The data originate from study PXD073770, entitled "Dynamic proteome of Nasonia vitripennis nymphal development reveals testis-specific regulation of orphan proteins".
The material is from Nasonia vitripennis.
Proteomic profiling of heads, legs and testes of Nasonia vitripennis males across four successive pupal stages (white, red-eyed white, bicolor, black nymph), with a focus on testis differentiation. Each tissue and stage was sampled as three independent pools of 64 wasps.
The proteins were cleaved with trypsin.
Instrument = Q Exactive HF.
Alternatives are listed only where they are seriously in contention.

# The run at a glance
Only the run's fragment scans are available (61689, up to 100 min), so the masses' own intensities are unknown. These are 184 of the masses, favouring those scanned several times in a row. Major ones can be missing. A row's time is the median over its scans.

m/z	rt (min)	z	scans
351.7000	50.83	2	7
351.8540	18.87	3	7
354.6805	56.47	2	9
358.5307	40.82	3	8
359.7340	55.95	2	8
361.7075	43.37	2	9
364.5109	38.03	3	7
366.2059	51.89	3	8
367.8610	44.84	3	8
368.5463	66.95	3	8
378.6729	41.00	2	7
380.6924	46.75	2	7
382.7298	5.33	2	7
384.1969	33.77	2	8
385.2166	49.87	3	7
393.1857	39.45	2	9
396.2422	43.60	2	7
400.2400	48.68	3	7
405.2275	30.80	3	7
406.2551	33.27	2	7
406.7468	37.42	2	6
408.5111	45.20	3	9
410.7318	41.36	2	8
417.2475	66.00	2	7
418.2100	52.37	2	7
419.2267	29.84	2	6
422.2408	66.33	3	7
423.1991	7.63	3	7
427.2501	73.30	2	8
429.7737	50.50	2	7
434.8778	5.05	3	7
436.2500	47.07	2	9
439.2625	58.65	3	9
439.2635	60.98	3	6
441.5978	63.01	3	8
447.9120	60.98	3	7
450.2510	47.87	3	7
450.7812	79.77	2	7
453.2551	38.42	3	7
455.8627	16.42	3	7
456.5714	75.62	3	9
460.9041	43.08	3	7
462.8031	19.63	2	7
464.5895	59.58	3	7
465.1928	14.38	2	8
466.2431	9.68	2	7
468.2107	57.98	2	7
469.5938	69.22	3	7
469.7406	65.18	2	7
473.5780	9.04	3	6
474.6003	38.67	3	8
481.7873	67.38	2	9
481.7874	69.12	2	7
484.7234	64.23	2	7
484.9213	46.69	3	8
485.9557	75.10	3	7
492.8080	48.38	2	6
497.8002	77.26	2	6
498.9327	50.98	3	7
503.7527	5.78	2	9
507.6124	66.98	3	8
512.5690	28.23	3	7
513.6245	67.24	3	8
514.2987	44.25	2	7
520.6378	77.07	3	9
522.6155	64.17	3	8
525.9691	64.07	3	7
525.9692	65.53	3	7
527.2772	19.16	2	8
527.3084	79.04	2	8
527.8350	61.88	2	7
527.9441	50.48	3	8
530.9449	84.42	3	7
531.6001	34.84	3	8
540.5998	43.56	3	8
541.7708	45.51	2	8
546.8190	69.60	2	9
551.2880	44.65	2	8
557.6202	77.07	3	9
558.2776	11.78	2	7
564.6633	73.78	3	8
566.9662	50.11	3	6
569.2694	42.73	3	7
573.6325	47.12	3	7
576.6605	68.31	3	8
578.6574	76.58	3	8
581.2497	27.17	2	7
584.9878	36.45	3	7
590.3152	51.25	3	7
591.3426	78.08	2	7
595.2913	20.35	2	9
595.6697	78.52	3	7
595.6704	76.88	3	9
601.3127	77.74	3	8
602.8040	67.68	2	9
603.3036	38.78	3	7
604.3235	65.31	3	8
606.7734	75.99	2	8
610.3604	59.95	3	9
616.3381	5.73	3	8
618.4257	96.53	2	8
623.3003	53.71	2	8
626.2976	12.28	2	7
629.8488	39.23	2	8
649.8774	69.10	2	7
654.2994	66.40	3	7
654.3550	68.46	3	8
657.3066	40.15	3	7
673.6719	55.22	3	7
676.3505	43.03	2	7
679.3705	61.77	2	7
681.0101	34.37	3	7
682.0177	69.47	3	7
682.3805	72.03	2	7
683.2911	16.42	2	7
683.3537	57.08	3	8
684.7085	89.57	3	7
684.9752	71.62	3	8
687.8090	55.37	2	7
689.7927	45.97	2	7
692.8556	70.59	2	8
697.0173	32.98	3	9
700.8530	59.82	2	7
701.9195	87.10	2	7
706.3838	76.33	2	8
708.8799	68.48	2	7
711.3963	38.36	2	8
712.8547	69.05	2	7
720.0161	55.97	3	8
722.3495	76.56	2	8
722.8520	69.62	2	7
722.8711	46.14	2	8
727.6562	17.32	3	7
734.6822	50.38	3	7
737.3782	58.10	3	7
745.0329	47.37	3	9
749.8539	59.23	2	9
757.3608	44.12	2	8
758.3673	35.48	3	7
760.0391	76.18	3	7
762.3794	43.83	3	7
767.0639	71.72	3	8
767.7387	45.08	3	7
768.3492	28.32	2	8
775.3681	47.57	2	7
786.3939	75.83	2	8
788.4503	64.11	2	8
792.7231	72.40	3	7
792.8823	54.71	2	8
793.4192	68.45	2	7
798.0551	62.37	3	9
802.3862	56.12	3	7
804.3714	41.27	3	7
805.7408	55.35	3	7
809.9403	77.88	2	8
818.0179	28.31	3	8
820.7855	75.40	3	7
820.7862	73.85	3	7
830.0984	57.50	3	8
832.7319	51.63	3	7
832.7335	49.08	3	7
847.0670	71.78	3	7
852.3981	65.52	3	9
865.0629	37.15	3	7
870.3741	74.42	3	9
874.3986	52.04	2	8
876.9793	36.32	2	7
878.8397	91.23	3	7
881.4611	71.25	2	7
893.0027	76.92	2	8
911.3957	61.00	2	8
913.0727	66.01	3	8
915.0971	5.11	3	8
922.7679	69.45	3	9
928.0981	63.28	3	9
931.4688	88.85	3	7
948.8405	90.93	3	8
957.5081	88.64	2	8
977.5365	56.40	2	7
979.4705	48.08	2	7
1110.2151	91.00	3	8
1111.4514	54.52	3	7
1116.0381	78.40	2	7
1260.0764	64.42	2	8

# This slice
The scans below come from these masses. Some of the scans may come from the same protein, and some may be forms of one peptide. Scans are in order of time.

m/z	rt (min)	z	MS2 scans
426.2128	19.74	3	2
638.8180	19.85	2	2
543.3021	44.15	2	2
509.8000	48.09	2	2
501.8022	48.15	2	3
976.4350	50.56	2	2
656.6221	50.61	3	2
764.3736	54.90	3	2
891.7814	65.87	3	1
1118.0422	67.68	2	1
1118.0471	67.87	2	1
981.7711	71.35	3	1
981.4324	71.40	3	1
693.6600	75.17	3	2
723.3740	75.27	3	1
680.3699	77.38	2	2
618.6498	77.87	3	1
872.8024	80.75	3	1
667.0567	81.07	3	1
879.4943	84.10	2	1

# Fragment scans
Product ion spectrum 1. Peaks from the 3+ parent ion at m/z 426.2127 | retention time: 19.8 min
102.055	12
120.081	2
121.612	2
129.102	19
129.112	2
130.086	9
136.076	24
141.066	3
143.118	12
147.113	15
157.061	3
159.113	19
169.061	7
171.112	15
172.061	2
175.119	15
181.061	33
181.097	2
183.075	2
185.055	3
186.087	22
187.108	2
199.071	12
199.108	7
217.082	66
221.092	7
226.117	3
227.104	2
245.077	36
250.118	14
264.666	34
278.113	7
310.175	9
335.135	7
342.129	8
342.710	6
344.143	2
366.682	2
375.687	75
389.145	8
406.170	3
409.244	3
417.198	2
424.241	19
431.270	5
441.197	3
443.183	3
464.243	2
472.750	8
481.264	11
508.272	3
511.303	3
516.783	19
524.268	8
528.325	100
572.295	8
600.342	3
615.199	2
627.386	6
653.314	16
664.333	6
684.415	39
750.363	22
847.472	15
Best match: DEANYGVPQKR (confidence 0.99)
Fragment matches:
* 528.325 = y4
* 217.082 = a2
* 684.415 = y6
* 245.077 = b2
* 264.666 = y4²⁺
* 136.076 = imm Y
* 186.087 = internal-AN
* 516.783 = y9²⁺
* 424.241 = y7²⁺
* 847.472 = y7
* 175.119 = y1
* 250.118 = internal-NY-CO
* 102.055 = imm E
* 481.264 = y8²⁺
* 472.750 = y8-NH3²⁺
* 572.295 = y10-H2O²⁺
* 221.092 = internal-YG
* 278.113 = internal-NY
* 335.135 = internal-NYG
* 342.710 = y6²⁺
* 431.270 = y3
* 511.303 = y4-NH3
* 508.272 = y9-NH3²⁺
* 406.170 = internal-ANYG
* 226.117 = internal-PQ
* 129.112 = imm R

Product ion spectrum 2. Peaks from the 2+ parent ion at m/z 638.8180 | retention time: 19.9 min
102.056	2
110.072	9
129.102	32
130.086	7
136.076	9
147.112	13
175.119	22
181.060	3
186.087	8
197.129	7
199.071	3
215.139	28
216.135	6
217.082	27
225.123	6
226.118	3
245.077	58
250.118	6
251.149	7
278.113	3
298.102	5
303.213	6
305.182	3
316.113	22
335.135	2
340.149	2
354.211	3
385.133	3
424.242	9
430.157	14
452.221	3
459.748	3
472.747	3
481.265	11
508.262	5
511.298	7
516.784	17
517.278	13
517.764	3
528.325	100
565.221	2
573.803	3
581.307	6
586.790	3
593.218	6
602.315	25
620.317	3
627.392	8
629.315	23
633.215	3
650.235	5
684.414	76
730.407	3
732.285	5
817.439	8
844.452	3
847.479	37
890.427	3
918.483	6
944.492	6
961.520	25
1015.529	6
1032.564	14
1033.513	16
Same neutral mass as scan 1, in a different charge state and at about the same time. The peaks in common include scan 1's b2, y1, y4, y6, y7, y7²⁺, y8²⁺ and y9²⁺.
Best match: DEANYGVPQKR (confidence 0.99)
Fragment matches:
* 528.325 = y4
* 684.414 = y6
* 245.077 = b2
* 847.479 = y7
* 217.082 = a2
* 961.520 = y8
* 316.113 = b3
* 175.119 = y1
* 516.784 = y9²⁺
* 430.157 = b4
* 1032.564 = y9
* 481.265 = y8²⁺
* 424.242 = y7²⁺
* 136.076 = imm Y
* 186.087 = internal-AN
* 627.392 = y5
* 197.129 = internal-VP
* 511.298 = y4-NH3
* 593.218 = b5
* 250.118 = internal-NY-CO
* 944.492 = y8-NH3
* 581.307 = y10²⁺
* 1015.529 = y9-NH3
* 303.213 = y2
* 508.262 = y9-NH3²⁺
* 732.285 = b7-NH3
* 298.102 = b3-H2O
* 650.235 = b6
* 354.211 = internal-PQK
* 633.215 = b6-NH3
* 472.747 = y8-NH3²⁺
* 278.113 = internal-NY
* 226.118 = internal-PQ
* 102.056 = imm E
* 335.135 = internal-NYG

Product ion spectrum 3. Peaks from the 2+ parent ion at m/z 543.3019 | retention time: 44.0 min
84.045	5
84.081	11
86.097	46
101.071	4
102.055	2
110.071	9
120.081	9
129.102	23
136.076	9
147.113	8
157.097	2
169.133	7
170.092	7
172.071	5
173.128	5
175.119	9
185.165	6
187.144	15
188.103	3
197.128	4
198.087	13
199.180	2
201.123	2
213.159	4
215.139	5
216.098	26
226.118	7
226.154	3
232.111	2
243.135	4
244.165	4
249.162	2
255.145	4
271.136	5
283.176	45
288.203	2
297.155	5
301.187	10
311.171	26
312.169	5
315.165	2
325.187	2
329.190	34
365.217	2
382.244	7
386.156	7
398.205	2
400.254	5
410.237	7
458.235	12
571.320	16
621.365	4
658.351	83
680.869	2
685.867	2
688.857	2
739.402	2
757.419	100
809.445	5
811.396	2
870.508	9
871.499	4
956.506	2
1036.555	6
Best match: GGTIVSIEGPR (confidence 0.99)
Fragment matches:
* 658.351 = y6
* 86.097 = imm L/I
* 329.190 = y3
* 216.098 = b3
* 311.171 = b4-H2O
* 571.320 = y5
* 187.144 = internal-TI-CO
* 198.087 = b3-H2O
* 458.235 = y4
* 175.119 = y1
* 870.508 = y8
* 410.237 = b5-H2O
* 185.165 = internal-IV-CO
* 215.139 = internal-TI
* 84.045 = imm E-H2O
* 312.169 = y3-NH3
* 173.128 = internal-SI-CO
* 213.159 = internal-IV
* 255.145 = y2-NH3
* 197.128 = internal-TI-H2O
* 243.135 = internal-IE
* 188.103 = a3
* 739.402 = b8-H2O
* 201.123 = internal-SI
* 102.055 = imm E

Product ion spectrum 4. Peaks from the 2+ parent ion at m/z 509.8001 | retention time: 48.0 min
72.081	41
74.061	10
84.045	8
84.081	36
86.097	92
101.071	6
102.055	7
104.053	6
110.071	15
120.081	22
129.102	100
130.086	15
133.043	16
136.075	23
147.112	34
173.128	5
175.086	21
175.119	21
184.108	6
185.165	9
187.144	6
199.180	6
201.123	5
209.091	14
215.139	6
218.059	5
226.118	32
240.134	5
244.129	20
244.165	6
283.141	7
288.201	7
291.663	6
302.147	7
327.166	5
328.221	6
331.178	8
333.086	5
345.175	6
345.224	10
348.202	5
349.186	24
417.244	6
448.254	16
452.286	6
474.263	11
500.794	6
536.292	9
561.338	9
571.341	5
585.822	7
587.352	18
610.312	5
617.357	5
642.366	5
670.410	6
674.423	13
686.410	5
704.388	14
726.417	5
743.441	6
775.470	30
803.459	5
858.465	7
Best match: DKTLIVW(ox)K (confidence 0.90)
Fragment matches:
* 129.102 = y1-H2O
* 86.097 = imm L/I
* 72.081 = imm V
* 84.081 = imm K-NH3
* 147.112 = y1
* 226.118 = b2-H2O
* 775.470 = y6
* 349.186 = y2
* 244.129 = b2
* 448.254 = y3
* 130.086 = y1-NH3
* 674.423 = y5
* 74.061 = imm T
* 561.338 = y4
* 331.178 = y2-H2O
* 302.147 = internal-VW(ox)
* 345.175 = b3
* 328.221 = internal-TLI
* 187.144 = internal-TL-CO
* 500.794 = precursor-H2O²⁺
* 452.286 = y7²⁺
* 670.410 = b6
* 215.139 = internal-TL
* 327.166 = b3-H2O
* 571.341 = b5

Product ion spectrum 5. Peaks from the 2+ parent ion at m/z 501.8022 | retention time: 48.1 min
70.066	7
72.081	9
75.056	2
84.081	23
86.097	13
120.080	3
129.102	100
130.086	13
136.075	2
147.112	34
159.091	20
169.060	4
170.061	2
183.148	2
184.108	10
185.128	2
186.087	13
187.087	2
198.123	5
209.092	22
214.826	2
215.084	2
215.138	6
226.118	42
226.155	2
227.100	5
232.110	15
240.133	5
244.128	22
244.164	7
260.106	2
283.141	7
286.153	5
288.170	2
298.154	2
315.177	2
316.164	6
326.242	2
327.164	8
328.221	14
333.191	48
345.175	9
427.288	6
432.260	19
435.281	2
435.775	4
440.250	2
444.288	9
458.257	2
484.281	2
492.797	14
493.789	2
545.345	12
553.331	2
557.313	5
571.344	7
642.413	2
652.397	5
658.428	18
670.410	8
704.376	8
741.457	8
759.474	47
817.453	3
Against scan 4, this peptide measures about 16.00 Da lighter. Shared peaks include that scan's b2, b3, b5, b6 and y1. Shifted by that mass: that scan's y2 to 333.191, y3 to 432.260, y4 to 545.345, y5 to 658.428, y6 to 759.474.
Best match: DKTLIVWK (confidence 0.99)
Fragment matches:
* 129.102 = y1-H2O
* 333.191 = y2
* 759.474 = y6
* 226.118 = b2-H2O
* 147.112 = y1
* 84.081 = imm K-NH3
* 244.128 = b2
* 159.091 = imm W
* 432.260 = y3
* 658.428 = y5
* 492.797 = precursor-H2O²⁺
* 328.221 = internal-TLI
* 86.097 = imm L/I
* 130.086 = y1-NH3
* 545.345 = y4
* 444.288 = y7²⁺
* 345.175 = b3
* 72.081 = imm V
* 741.457 = y6-H2O
* 670.410 = b6
* 327.164 = b3-H2O
* 571.344 = b5
* 427.288 = internal-TLIV
* 215.138 = internal-TL
* 316.164 = y2-NH3
* 652.397 = b6-H2O
* 286.153 = internal-VW
* 227.100 = b2-NH3
* 435.775 = y7-NH3²⁺
* 435.281 = y7-H2O²⁺
* 458.257 = b4
* 553.331 = b5-H2O
* 642.413 = a6
* 440.250 = b4-H2O
* 326.242 = internal-LIV

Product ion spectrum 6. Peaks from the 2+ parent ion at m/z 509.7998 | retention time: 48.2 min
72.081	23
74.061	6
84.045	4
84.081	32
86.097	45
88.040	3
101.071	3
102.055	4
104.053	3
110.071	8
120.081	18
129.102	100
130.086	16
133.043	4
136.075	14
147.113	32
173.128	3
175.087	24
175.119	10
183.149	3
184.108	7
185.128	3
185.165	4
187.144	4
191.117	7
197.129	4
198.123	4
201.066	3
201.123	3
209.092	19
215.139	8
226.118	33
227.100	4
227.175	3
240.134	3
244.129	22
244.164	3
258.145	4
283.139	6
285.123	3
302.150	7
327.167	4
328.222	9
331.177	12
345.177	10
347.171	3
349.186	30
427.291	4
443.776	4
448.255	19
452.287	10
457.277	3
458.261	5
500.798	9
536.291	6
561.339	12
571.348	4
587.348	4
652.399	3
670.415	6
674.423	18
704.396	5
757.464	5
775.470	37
The same precursor as scan 4 and at about the same time. Recurring here: that scan's b6, y1, y2, y3, y4, y5, y6 and y7²⁺.
Best match: DKTLIVW(ox)K (confidence 0.90)
Fragment matches:
* 129.102 = y1-H2O
* 86.097 = imm L/I
* 775.470 = y6
* 226.118 = b2-H2O
* 147.113 = y1
* 84.081 = imm K-NH3
* 349.186 = y2
* 72.081 = imm V
* 244.129 = b2
* 448.255 = y3
* 674.423 = y5
* 130.086 = y1-NH3
* 331.177 = y2-H2O
* 561.339 = y4
* 452.287 = y7²⁺
* 345.177 = b3
* 500.798 = precursor-H2O²⁺
* 328.222 = internal-TLI
* 215.139 = internal-TL
* 302.150 = internal-VW(ox)
* 74.061 = imm T
* 670.415 = b6
* 757.464 = y6-H2O
* 458.261 = b4
* 327.167 = b3-H2O
* 571.348 = b5
* 443.776 = y7-NH3²⁺
* 227.100 = b2-NH3
* 427.291 = internal-TLIV
* 197.129 = internal-TL-H2O
* 187.144 = internal-TL-CO
* 652.399 = b6-H2O
* 88.040 = a1
* 227.175 = internal-LI

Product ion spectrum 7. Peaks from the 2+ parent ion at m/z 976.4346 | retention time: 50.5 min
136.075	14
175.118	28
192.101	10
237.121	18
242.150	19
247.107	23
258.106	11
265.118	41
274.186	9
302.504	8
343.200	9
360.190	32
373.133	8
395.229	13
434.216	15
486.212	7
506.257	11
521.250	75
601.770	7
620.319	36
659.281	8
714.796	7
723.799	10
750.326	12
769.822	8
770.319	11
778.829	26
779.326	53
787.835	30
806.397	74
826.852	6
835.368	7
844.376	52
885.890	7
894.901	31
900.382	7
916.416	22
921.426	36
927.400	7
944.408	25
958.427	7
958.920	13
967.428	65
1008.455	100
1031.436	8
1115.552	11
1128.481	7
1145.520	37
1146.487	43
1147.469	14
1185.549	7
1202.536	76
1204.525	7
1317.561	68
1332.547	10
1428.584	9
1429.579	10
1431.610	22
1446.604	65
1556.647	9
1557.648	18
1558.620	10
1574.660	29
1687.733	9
Best match: YTIQEDGHSDWVSC(cam)VR (confidence 0.99)
Fragment matches:
* 1008.455 = y8
* 1202.536 = y10
* 521.250 = y4
* 806.397 = y6
* 1317.561 = y11
* 967.428 = precursor-H2O²⁺
* 1446.604 = y12
* 779.326 = y13-NH3²⁺
* 844.376 = y14²⁺
* 265.118 = b2
* 1145.520 = y9
* 620.319 = y5
* 921.426 = y7
* 360.190 = b3-H2O
* 894.901 = y15²⁺
* 787.835 = y13²⁺
* 1574.660 = y13
* 175.118 = y1
* 778.829 = y13-H2O²⁺
* 944.408 = b8
* 247.107 = b2-H2O
* 1431.610 = b12
* 916.416 = a8
* 242.150 = internal-IQ
* 1557.648 = y13-NH3
* 237.121 = a2
* 434.216 = y3
* 136.075 = imm Y
* 750.326 = b6
* 258.106 = internal-QE
* 506.257 = b4
* 1332.547 = b11
* 723.799 = y12²⁺
* 1429.579 = y12-NH3
* 274.186 = y2
* 1428.584 = y12-H2O
* 1687.733 = y14
* 1556.647 = y13-H2O
* 1031.436 = b9
* 659.281 = y11²⁺
* 373.133 = internal-QED
* 885.890 = y15-H2O²⁺
* 835.368 = y14-H2O²⁺
* 714.796 = y12-H2O²⁺
* 601.770 = y10²⁺

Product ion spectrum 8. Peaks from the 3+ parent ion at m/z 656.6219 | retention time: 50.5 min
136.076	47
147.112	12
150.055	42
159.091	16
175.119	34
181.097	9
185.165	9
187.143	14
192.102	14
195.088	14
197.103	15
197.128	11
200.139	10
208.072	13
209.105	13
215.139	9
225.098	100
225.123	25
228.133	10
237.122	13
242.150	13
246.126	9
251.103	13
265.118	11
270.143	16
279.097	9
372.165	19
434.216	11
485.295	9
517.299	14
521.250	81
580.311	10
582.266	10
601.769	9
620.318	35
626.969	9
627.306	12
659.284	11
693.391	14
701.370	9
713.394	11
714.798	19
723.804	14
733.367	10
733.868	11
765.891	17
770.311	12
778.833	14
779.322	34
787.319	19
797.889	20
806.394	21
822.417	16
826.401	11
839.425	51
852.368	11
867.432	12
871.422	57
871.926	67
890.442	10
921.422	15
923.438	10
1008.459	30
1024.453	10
Best match: none found

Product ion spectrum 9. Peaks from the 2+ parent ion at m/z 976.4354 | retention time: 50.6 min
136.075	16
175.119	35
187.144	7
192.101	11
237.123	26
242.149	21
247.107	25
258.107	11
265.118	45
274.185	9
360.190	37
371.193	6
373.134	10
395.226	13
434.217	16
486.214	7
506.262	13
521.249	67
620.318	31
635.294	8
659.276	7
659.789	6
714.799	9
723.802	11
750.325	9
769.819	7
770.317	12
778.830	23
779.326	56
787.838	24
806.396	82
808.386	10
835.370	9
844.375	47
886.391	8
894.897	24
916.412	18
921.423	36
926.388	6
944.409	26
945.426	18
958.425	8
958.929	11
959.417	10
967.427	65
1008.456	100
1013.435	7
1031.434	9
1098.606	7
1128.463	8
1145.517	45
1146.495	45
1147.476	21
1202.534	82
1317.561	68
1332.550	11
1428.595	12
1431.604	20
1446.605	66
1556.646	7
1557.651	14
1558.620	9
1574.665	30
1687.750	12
The same precursor as scan 7 and at about the same time. Recurring here: that scan's y11²⁺, y12, y12²⁺, y13, y13²⁺, y14, y14²⁺ and y15²⁺.
Best match: YTIQEDGHSDWVSC(cam)VR (confidence 0.99)
Fragment matches:
* 1008.456 = y8
* 806.396 = y6
* 1202.534 = y10
* 1317.561 = y11
* 521.249 = y4
* 1446.605 = y12
* 967.427 = precursor-H2O²⁺
* 779.326 = y13-NH3²⁺
* 844.375 = y14²⁺
* 265.118 = b2
* 1145.517 = y9
* 360.190 = b3-H2O
* 921.423 = y7
* 175.119 = y1
* 620.318 = y5
* 1574.665 = y13
* 944.409 = b8
* 237.123 = a2
* 247.107 = b2-H2O
* 894.897 = y15²⁺
* 787.838 = y13²⁺
* 778.830 = y13-H2O²⁺
* 242.149 = internal-IQ
* 1431.604 = b12
* 916.412 = a8
* 434.217 = y3
* 136.075 = imm Y
* 1557.651 = y13-NH3
* 506.262 = b4
* 1428.595 = y12-H2O
* 1687.750 = y14
* 1332.550 = b11
* 258.107 = internal-QE
* 723.802 = y12²⁺
* 373.134 = internal-QED
* 750.325 = b6
* 274.185 = y2
* 1031.434 = b9
* 835.370 = y14-H2O²⁺
* 714.799 = y12-H2O²⁺
* 1128.463 = b10-H2O
* 635.294 = b5
* 886.391 = y15-NH3²⁺
* 659.276 = y11²⁺
* 1556.646 = y13-H2O
* 1013.435 = b9-H2O
* 371.193 = internal-IQE
* 926.388 = b8-H2O

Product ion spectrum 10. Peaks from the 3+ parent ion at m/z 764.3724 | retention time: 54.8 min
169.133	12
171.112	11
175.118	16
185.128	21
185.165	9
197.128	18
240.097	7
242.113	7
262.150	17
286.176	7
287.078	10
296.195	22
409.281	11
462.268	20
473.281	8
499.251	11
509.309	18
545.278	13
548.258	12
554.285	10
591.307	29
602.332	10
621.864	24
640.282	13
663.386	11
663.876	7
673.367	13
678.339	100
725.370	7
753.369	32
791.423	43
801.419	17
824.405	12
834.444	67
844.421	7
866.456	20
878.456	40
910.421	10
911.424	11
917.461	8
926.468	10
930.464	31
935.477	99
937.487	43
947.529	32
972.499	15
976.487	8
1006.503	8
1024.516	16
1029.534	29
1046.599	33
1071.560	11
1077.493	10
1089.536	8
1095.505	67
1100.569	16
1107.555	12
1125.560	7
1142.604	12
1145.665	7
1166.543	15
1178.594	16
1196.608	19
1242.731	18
Best match: LAGC(cam)THILASTAC(cam)GSLSESISR (confidence 0.99)
Fragment matches:
* 678.339 = y6
* 935.477 = y9
* 1095.505 = y10
* 791.423 = y7
* 937.487 = b9
* 878.456 = y8
* 753.369 = b7
* 591.307 = y5
* 185.128 = b2
* 866.456 = b8
* 462.268 = y4
* 1196.608 = b12
* 262.150 = y2
* 175.118 = y1
* 1024.516 = b10
* 1178.594 = b12-H2O
* 1166.543 = y11
* 640.282 = b6
* 1107.555 = b11-H2O
* 548.258 = y10²⁺
* 1077.493 = y10-H2O
* 554.285 = b11-H2O²⁺
* 917.461 = y9-H2O
* 1006.503 = b10-H2O
* 725.370 = a7
* 1125.560 = b11
Another precursor seems to contribute: LATPVVLPNNPPPAK/2 at m/z 764.45, with b3 286.176, y5 509.309, y8 834.444, y9 947.529, y10 1046.599, y11 1145.665

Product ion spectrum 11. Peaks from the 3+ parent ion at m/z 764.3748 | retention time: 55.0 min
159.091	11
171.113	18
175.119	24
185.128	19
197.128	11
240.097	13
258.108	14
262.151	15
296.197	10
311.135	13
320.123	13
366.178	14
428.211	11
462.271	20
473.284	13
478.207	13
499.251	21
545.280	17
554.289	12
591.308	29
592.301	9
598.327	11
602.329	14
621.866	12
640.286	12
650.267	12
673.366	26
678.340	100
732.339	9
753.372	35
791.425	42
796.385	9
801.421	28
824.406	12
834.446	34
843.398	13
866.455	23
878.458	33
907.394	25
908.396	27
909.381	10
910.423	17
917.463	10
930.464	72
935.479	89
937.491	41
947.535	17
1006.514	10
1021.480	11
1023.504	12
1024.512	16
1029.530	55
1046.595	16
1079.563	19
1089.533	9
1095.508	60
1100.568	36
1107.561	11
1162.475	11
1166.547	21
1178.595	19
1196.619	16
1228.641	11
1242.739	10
The same precursor as scan 10 and at about the same time. Shared peaks include scan 10's y4, y5, y6, y7, y8, y9, y10 and y11.
Best match: LAGC(cam)THILASTAC(cam)GSLSESISR (confidence 0.99)
Fragment matches:
* 678.340 = y6
* 935.479 = y9
* 1095.508 = y10
* 791.425 = y7
* 937.491 = b9
* 753.372 = b7
* 878.458 = y8
* 591.308 = y5
* 175.119 = y1
* 866.455 = b8
* 1166.547 = y11
* 462.271 = y4
* 1178.595 = b12-H2O
* 185.128 = b2
* 262.151 = y2
* 554.289 = b11-H2O²⁺
* 640.286 = b6
* 1107.561 = b11-H2O
* 917.463 = y9-H2O
* 1006.514 = b10-H2O

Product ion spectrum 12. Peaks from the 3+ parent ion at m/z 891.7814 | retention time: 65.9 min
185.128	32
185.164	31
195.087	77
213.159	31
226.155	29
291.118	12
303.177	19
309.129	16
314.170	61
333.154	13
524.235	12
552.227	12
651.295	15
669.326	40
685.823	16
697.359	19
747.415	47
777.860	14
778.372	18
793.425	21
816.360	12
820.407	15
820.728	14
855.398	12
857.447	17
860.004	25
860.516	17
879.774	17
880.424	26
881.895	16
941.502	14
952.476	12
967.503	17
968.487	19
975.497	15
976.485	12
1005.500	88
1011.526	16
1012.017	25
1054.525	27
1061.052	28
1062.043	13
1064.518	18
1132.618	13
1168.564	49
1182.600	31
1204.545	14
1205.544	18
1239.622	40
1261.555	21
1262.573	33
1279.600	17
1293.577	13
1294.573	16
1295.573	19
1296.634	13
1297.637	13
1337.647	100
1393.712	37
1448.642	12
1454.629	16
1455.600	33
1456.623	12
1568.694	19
Best match: GHNGWVTQIATNPKYPDMILSSSR picked at isotope +1 (confidence 0.90)
Fragment matches:
* 1005.500 = y9
* 195.087 = b2
* 1168.564 = y10
* 1239.622 = y22²⁺
* 1393.712 = y12
* 1262.573 = b12-NH3
* 1182.600 = y21²⁺
* 1061.052 = y19²⁺
* 793.425 = y7
* 697.359 = y12²⁺
* 1064.518 = b10
* 1279.600 = b12
* 309.129 = b3
* 1011.526 = y18²⁺
* 651.295 = b6
* 552.227 = b5
* 291.118 = b3-H2O
* 952.476 = y17-NH3²⁺
* 524.235 = a5

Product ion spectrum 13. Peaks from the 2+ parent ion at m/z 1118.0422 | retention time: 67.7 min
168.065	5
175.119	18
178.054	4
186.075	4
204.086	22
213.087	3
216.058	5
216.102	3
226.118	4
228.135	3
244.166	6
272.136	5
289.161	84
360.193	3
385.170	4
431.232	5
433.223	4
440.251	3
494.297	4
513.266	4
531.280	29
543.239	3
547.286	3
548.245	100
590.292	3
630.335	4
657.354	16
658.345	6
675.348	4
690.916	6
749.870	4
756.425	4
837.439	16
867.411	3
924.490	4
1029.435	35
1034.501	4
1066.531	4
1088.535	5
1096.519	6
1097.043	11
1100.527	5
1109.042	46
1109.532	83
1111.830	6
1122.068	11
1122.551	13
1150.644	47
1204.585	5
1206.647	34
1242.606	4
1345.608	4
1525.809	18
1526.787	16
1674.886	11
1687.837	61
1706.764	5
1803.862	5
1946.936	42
Best match: RFEDHTQDVLSVAFSVDNR (confidence 0.90)
Fragment matches:
* 548.245 = b4
* 289.161 = y2
* 1109.532 = precursor-NH3²⁺
* 1687.837 = y15
* 1109.042 = precursor-H2O²⁺
* 1946.936 = b17
* 1029.435 = b8
* 1206.647 = y11
* 175.119 = y1
* 272.136 = y2-NH3
* 749.870 = b13²⁺
* 433.223 = b3
* 590.292 = y5

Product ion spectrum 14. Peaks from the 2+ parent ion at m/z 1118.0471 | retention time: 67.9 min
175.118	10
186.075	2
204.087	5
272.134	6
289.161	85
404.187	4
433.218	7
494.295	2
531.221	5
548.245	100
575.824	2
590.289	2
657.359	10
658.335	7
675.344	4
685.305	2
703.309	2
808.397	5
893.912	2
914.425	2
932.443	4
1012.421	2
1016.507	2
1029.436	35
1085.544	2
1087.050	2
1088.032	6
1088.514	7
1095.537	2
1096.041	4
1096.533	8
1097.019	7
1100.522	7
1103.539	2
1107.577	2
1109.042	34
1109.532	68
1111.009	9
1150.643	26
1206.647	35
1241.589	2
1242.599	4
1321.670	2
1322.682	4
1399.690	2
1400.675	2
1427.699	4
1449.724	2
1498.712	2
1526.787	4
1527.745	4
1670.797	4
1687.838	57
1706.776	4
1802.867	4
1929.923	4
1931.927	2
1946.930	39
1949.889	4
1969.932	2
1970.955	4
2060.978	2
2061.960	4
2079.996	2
Same precursor as scan 13 and at about the same time. Shared peaks include scan 13's b4, b8, b17, y1, y2, y5, y11 and y15.
Best match: RFEDHTQDVLSVAFSVDNR (confidence 0.99)
Fragment matches:
* 548.245 = b4
* 289.161 = y2
* 1109.532 = precursor-NH3²⁺
* 1687.838 = y15
* 1946.930 = b17
* 1206.647 = y11
* 1029.436 = b8
* 1109.042 = precursor-H2O²⁺
* 175.118 = y1
* 433.218 = b3
* 272.134 = y2-NH3
* 531.221 = b4-NH3
* 808.397 = y7
* 1427.699 = b12
* 1802.867 = y16
* 404.187 = y3
* 2061.960 = y18-NH3
* 1670.797 = y15-NH3
* 1322.682 = y12 13C
* 1321.670 = y12
* 1241.589 = b10
* 685.305 = b5
* 590.289 = y5
* 1498.712 = b13
* 2060.978 = b18
* 1399.690 = a12
* 1012.421 = b8-NH3
* 1107.577 = y10
* 1931.927 = y17
* 1449.724 = y13

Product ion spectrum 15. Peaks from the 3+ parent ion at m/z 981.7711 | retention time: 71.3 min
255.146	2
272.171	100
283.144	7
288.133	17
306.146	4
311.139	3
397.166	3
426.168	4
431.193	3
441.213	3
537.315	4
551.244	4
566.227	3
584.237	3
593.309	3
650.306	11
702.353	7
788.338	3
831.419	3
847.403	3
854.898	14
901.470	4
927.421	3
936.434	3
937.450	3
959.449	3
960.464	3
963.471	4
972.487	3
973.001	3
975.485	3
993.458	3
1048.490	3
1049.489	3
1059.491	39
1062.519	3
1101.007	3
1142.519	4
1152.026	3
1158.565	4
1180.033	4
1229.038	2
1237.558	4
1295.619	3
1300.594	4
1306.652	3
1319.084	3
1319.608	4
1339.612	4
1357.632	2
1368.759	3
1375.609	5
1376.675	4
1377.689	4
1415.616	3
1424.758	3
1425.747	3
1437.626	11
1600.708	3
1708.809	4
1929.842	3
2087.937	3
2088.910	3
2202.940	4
Best match: GTFYDGTSQNYPGVC(cam)HVPMEPAFDPR picked at isotope +1 (confidence 0.90)
Fragment matches:
* 272.171 = y2
* 1059.491 = y9
* 288.133 = b3-H2O
* 854.898 = y15²⁺
* 1437.626 = y12-H2O
* 650.306 = internal-PGVC(cam)HV
* 283.144 = internal-FY-CO
* 702.353 = y6
* 1375.609 = b25-H2O²⁺
* 306.146 = b3
* 1237.558 = y22²⁺
* 1708.809 = y15
* 1180.033 = y21²⁺
* 551.244 = internal-PGVC(cam)H
* 1158.565 = y10
* 426.168 = internal-FYD
* 1142.519 = y20-H2O²⁺
* 311.139 = internal-FY
* 431.193 = internal-TSQN
* 927.421 = y16-H2O²⁺
* 1101.007 = y19²⁺
* 993.458 = y17²⁺
* 397.166 = internal-VC(cam)H
* 936.434 = y16²⁺
* 1048.490 = y18-H2O²⁺
* 584.237 = b5
* 1295.619 = y11
* 566.227 = b5-H2O
* 1319.084 = y23²⁺
* 255.146 = y2-NH3
* 1229.038 = y22-NH3²⁺

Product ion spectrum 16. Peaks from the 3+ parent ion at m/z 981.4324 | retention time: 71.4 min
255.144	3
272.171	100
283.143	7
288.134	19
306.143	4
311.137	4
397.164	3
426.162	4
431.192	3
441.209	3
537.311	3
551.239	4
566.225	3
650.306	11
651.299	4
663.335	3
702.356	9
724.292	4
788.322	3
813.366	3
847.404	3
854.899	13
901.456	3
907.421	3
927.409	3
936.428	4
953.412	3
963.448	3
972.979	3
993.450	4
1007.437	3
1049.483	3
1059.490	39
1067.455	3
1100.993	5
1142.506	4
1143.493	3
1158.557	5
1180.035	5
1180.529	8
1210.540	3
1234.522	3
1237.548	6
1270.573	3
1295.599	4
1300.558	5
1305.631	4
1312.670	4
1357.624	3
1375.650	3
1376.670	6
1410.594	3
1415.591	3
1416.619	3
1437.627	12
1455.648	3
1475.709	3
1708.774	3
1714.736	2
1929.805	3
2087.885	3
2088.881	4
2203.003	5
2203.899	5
Best match: GTFYDGTSQNYPGVC(cam)HVPMEPAFDPR (confidence 0.99)
Fragment matches:
* 272.171 = y2
* 1059.490 = y9
* 288.134 = b3-H2O
* 854.899 = y15²⁺
* 1437.627 = y12-H2O
* 650.306 = internal-PGVC(cam)HV
* 702.356 = y6
* 1180.529 = y21²⁺ 13C
* 283.143 = internal-FY-CO
* 1237.548 = y22²⁺
* 1158.557 = y10
* 1100.993 = y19²⁺
* 1180.035 = y21²⁺
* 936.428 = y16²⁺
* 1142.506 = y20-H2O²⁺
* 426.162 = internal-FYD
* 306.143 = b3
* 993.450 = y17²⁺
* 551.239 = internal-PGVC(cam)H
* 724.292 = b7-H2O
* 311.137 = internal-FY
* 1708.774 = y15
* 431.192 = internal-PAFD
* 397.164 = internal-VC(cam)H
* 566.225 = b5-H2O
* 255.144 = y2-NH3
* 1455.648 = y12

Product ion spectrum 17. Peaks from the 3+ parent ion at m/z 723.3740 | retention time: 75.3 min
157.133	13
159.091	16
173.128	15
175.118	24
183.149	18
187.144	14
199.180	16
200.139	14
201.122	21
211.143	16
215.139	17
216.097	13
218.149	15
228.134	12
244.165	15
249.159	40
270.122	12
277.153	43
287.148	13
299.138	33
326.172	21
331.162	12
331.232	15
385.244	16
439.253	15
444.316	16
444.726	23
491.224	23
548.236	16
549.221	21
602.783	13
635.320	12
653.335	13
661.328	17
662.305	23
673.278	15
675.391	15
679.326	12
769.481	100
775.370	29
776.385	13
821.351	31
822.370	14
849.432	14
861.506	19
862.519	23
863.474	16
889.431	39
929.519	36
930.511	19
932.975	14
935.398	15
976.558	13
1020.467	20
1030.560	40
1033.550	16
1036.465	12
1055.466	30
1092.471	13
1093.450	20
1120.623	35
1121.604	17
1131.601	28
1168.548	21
Best match: QWGGHLINMTTC(cam)PEVILAK (confidence 0.90)
Fragment matches:
* 769.481 = y7
* 1030.560 = y9
* 889.431 = b8-NH3
* 929.519 = y8
* 1131.601 = y10
* 444.726 = b8-H2O²⁺
* 662.305 = b6-NH3
* 201.122 = y2-NH3
* 326.172 = internal-PEV
* 549.221 = b5-NH3
* 1020.467 = b9-NH3
* 661.328 = b6-H2O
* 548.236 = b5-H2O
* 385.244 = y7²⁺
* 159.091 = imm W
* 444.316 = y4
* 218.149 = y2
* 439.253 = internal-PEVI
* 331.232 = y3
* 200.139 = y2-H2O
* 287.148 = a2
* 679.326 = b6
* 331.162 = b6-H2O²⁺

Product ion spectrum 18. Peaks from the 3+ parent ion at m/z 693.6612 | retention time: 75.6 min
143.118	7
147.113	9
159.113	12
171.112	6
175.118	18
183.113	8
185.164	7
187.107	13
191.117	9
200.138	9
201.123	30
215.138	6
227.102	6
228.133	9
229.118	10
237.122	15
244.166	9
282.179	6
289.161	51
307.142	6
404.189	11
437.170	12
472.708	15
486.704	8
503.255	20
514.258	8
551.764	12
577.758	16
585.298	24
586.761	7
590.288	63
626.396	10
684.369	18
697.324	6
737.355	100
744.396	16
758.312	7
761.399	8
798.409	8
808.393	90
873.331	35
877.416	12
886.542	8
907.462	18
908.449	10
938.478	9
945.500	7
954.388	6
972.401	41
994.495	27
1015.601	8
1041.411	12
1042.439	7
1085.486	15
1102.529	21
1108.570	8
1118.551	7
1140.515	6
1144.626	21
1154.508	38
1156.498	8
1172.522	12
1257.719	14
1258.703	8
Against scan 13, the neutral mass is about 156.11 Da lighter. Shared peaks include scan 13's y1, y2 and y5. Shifted by that mass: that scan's b8 to 873.331 (b7 here).
Best match: FEDHTQDVLSVAFSVDNR (confidence 0.99)
Fragment matches:
* 737.355 = y6
* 808.393 = y7
* 590.288 = y5
* 289.161 = y2
* 972.401 = b8
* 1154.508 = b10-H2O
* 873.331 = b7
* 201.123 = internal-LS
* 994.495 = y9
* 503.255 = y4
* 175.118 = y1
* 907.462 = y8
* 577.758 = b10-H2O²⁺
* 1085.486 = b9
* 187.107 = internal-SV
* 1172.522 = b10
* 159.113 = internal-SV-CO
* 437.170 = b7²⁺
* 404.189 = y3
* 183.113 = internal-LS-H2O
* 486.704 = b8²⁺
* 586.761 = b10²⁺
* 758.312 = b6
* 143.118 = internal-VA-CO
* 171.112 = internal-VA
* 954.388 = b8-H2O

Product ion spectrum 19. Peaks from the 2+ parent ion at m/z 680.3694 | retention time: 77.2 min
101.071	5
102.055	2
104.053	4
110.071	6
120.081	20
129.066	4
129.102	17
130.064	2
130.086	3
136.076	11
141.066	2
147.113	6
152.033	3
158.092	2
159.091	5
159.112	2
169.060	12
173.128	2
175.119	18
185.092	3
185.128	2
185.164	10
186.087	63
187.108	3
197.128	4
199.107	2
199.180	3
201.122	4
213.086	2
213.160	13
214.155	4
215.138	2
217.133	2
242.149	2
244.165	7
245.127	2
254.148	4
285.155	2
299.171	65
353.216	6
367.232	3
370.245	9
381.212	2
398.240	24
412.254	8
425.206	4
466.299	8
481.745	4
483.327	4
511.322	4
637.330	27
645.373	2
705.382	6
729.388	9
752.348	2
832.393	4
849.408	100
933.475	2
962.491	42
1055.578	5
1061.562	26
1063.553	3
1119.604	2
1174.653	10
Best match: GQLVIPDSFIDR (confidence 0.99)
Fragment matches:
* 849.408 = y7
* 299.171 = b3
* 186.087 = b2
* 962.491 = y8
* 637.330 = y5
* 1061.562 = y9
* 398.240 = b4
* 120.081 = imm F
* 175.119 = y1
* 213.160 = internal-LV
* 169.060 = b2-NH3
* 185.164 = internal-LV-CO
* 1174.653 = y10
* 370.245 = a4
* 101.071 = imm Q
* 511.322 = b5
* 214.155 = internal-QL-CO
* 481.745 = y8²⁺
* 483.327 = a5
* 425.206 = y7²⁺
* 185.092 = internal-PD-CO
* 158.092 = a2
* 242.149 = internal-QL
* 381.212 = b4-NH3
* 752.348 = y6
* 213.086 = internal-PD

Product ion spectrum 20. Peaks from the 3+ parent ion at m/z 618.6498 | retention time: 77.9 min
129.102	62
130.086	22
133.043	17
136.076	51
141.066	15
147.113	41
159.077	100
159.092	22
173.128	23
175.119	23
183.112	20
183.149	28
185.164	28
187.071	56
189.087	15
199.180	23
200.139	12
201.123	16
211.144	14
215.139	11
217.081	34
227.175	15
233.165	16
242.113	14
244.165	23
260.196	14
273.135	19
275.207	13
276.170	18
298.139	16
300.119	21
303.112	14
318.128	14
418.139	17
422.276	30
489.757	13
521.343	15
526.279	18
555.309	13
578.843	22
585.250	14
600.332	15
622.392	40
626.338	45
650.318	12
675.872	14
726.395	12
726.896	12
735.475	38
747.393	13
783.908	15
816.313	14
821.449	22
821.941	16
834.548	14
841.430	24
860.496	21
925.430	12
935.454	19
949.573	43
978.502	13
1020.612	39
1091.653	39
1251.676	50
Best match: DATDTVC(cam)AADVLTVFKK (confidence 0.99)
Fragment matches:
* 159.077 = a2
* 129.102 = y1-H2O
* 187.071 = b2
* 1251.676 = y11
* 626.338 = y11²⁺
* 949.573 = y8
* 147.113 = y1
* 622.392 = y5
* 1091.653 = y10
* 1020.612 = y9
* 735.475 = y6
* 217.081 = internal-TD
* 422.276 = y3
* 173.128 = internal-TV-CO
* 130.086 = y1-NH3
* 300.119 = internal-TDT-H2O
* 183.112 = internal-TV-H2O
* 276.170 = internal-FK
* 418.139 = internal-C(cam)AAD
* 133.043 = imm C(cam)
* 201.123 = internal-TV
* 521.343 = y4
* 783.908 = y14²⁺
* 189.087 = internal-TD-CO
* 585.250 = b6-H2O
* 303.112 = internal-C(cam)AA
* 834.548 = y7
* 318.128 = internal-TDT
* 816.313 = b8-H2O
* 675.872 = y12²⁺
* 275.207 = y2
* 726.896 = y13²⁺ 13C
* 726.395 = y13²⁺
* 215.139 = internal-LT

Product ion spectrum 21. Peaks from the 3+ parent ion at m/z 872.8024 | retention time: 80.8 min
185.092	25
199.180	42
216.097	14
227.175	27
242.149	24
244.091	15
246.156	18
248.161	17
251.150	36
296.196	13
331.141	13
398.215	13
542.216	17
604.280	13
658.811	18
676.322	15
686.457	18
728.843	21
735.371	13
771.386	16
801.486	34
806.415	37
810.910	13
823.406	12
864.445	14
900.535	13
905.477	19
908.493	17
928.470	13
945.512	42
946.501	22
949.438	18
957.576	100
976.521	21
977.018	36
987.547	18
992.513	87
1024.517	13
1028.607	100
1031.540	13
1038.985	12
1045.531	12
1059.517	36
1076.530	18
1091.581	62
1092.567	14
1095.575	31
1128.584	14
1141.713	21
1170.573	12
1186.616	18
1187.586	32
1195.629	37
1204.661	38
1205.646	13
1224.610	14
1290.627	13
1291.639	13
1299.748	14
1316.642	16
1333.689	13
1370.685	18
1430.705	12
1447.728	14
Best match: NEFGRPSSALQEGTIAGVDVVLLSR picked at isotope +1 (confidence 0.90)
Fragment matches:
* 1028.607 = y10
* 957.576 = y9
* 1059.517 = b10
* 801.486 = y7
* 1187.586 = b11
* 242.149 = internal-IAG
* 1141.713 = y11
* 728.843 = b14-H2O²⁺
* 658.811 = b12²⁺
* 686.457 = y6
* 1316.642 = b12
* 244.091 = b2
* 1299.748 = y13
* 216.097 = a2
* 604.280 = b5
* 398.215 = internal-GRPS
* 900.535 = y8
* 1170.573 = b11-NH3

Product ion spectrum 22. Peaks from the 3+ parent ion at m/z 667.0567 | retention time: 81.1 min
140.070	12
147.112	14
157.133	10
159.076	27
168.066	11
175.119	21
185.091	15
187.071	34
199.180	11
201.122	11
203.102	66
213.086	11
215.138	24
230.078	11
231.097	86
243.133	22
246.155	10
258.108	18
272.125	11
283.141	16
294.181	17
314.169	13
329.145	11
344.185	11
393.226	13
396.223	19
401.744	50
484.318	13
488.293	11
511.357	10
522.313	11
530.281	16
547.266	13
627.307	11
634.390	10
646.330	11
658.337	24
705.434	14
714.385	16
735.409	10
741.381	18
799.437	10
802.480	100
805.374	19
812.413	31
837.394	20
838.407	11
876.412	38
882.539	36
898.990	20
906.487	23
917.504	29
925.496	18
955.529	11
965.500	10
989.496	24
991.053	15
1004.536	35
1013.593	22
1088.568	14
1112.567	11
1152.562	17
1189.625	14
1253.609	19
Best match: IKVGIIGGSGLSDPANLIFK (confidence 0.90)
Fragment matches:
* 802.480 = y7
* 401.744 = y7²⁺
* 882.539 = b10
* 1004.536 = y9
* 917.504 = y8
* 396.223 = internal-PANL
* 294.181 = y2
* 283.141 = internal-PAN
* 147.112 = y1
* 705.434 = y6
* 393.226 = y7-NH3²⁺
* 511.357 = b5
* 634.390 = y5

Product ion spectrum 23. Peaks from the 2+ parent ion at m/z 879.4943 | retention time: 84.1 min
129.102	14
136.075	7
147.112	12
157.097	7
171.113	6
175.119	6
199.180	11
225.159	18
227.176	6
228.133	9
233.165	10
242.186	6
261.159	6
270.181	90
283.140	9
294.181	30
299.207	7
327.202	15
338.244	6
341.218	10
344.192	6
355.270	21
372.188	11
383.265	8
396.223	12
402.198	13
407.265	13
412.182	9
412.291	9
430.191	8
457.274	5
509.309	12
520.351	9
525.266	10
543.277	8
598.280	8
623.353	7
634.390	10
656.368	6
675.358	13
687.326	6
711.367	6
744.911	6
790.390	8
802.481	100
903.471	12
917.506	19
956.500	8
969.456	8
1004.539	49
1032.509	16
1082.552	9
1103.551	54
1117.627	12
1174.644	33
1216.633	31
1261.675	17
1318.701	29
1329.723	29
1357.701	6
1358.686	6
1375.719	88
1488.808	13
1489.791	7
Relative to scan 22, this peptide measures about 241.17 Da lighter. Recurring here: scan 22's y1, y2, y5, y7, y8 and y9. Moved by the same mass: scan 22's b5 to 270.181 (b3 here).
Best match: VGIIGGSGLSDPANLIFK (confidence 0.99)
Fragment matches:
* 802.481 = y7
* 270.181 = b3
* 1375.719 = y14
* 1004.539 = y9
* 1174.644 = y11
* 294.181 = y2
* 1318.701 = y13
* 355.270 = a4
* 917.506 = y8
* 1261.675 = y12
* 129.102 = a2
* 1488.808 = y15
* 407.265 = y3
* 396.223 = internal-PANL
* 147.112 = y1
* 1117.627 = y10
* 509.309 = internal-PANLI
* 199.180 = internal-II-CO
* 634.390 = y5
* 341.218 = internal-NLI
* 233.165 = internal-IF-CO
* 520.351 = y4
* 228.133 = internal-NL
* 283.140 = internal-PAN
* 383.265 = b4
* 956.500 = b11
* 157.097 = b2
* 623.353 = b8-H2O
* 261.159 = internal-IF
* 744.911 = y15²⁺
* 242.186 = a3
* 227.176 = internal-II
* 1358.686 = y14-NH3
* 1357.701 = y14-H2O
* 171.113 = internal-GI
Another precursor seems to contribute: TGDGVLIAEIDLNLC(cam)R/2 at m/z 879.96, with y1 175.119, b5 430.191, b6 543.277, y5 675.358, y6 790.390, y7 903.471, y8 1032.509, y9 1103.551, y10 1216.633, y11 1329.723

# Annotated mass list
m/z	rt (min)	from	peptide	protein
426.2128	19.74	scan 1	DEANYGVPQKR	Small ribosomal subunit protein RACK1 (A0A7M7QRJ8)
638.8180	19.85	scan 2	DEANYGVPQKR	Small ribosomal subunit protein RACK1 (A0A7M7QRJ8)
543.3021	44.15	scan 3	GGTIVSIEGPR	S-methyl-5'-thioadenosine phosphorylase (A0A7M7IPE6)
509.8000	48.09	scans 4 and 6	DKTLIVW(ox)K	Small ribosomal subunit protein RACK1 (A0A7M7QRJ8)
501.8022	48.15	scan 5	DKTLIVWK	Small ribosomal subunit protein RACK1 (A0A7M7QRJ8)
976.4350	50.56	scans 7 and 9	YTIQEDGHSDWVSC(cam)VR	Small ribosomal subunit protein RACK1 (A0A7M7QRJ8)
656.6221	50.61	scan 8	unknown	-
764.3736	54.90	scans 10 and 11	LAGC(cam)THILASTAC(cam)GSLSESISR	S-methyl-5'-thioadenosine phosphorylase (A0A7M7IPE6)
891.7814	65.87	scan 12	GHNGWVTQIATNPKYPDMILSSSR picked at isotope +1	Small ribosomal subunit protein RACK1 (A0A7M7QRJ8)
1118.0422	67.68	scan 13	RFEDHTQDVLSVAFSVDNR	Small ribosomal subunit protein RACK1 (A0A7M7QRJ8)
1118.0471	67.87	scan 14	RFEDHTQDVLSVAFSVDNR	Small ribosomal subunit protein RACK1 (A0A7M7QRJ8)
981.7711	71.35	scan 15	GTFYDGTSQNYPGVC(cam)HVPMEPAFDPR picked at isotope +1	S-methyl-5'-thioadenosine phosphorylase (A0A7M7IPE6)
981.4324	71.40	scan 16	GTFYDGTSQNYPGVC(cam)HVPMEPAFDPR	S-methyl-5'-thioadenosine phosphorylase (A0A7M7IPE6)
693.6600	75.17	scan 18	FEDHTQDVLSVAFSVDNR	Small ribosomal subunit protein RACK1 (A0A7M7QRJ8)
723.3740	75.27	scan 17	QWGGHLINMTTC(cam)PEVILAK	S-methyl-5'-thioadenosine phosphorylase (A0A7M7IPE6)
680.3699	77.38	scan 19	GQLVIPDSFIDR	S-methyl-5'-thioadenosine phosphorylase (A0A7M7IPE6)
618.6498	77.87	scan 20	DATDTVC(cam)AADVLTVFKK	S-methyl-5'-thioadenosine phosphorylase (A0A7M7IPE6)
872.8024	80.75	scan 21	NEFGRPSSALQEGTIAGVDVVLLSR picked at isotope +1	S-methyl-5'-thioadenosine phosphorylase (A0A7M7IPE6)
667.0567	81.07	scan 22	IKVGIIGGSGLSDPANLIFK	S-methyl-5'-thioadenosine phosphorylase (A0A7M7IPE6)
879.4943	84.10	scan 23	VGIIGGSGLSDPANLIFK	S-methyl-5'-thioadenosine phosphorylase (A0A7M7IPE6)

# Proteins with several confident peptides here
- Scans 1, 2, 4, 5, 6, 7, 9, 12, 13, 14 and 18: 6 peptides of Small ribosomal subunit protein RACK1 (100117752, A0A7M7QRJ8). These scans cover residues 13-44, 48-58, 100-118 and 140-155 of its 317 residues.
- Scans 3, 10, 11, 15, 16, 17, 19, 20, 21, 22 and 23: 9 peptides of S-methyl-5'-thioadenosine phosphorylase (100114672, A0A7M7IPE6). These scans cover residues 6-25, 37-61, 84-117, 123-148, 167-177, 189-207 and 227-243 of its 283 residues.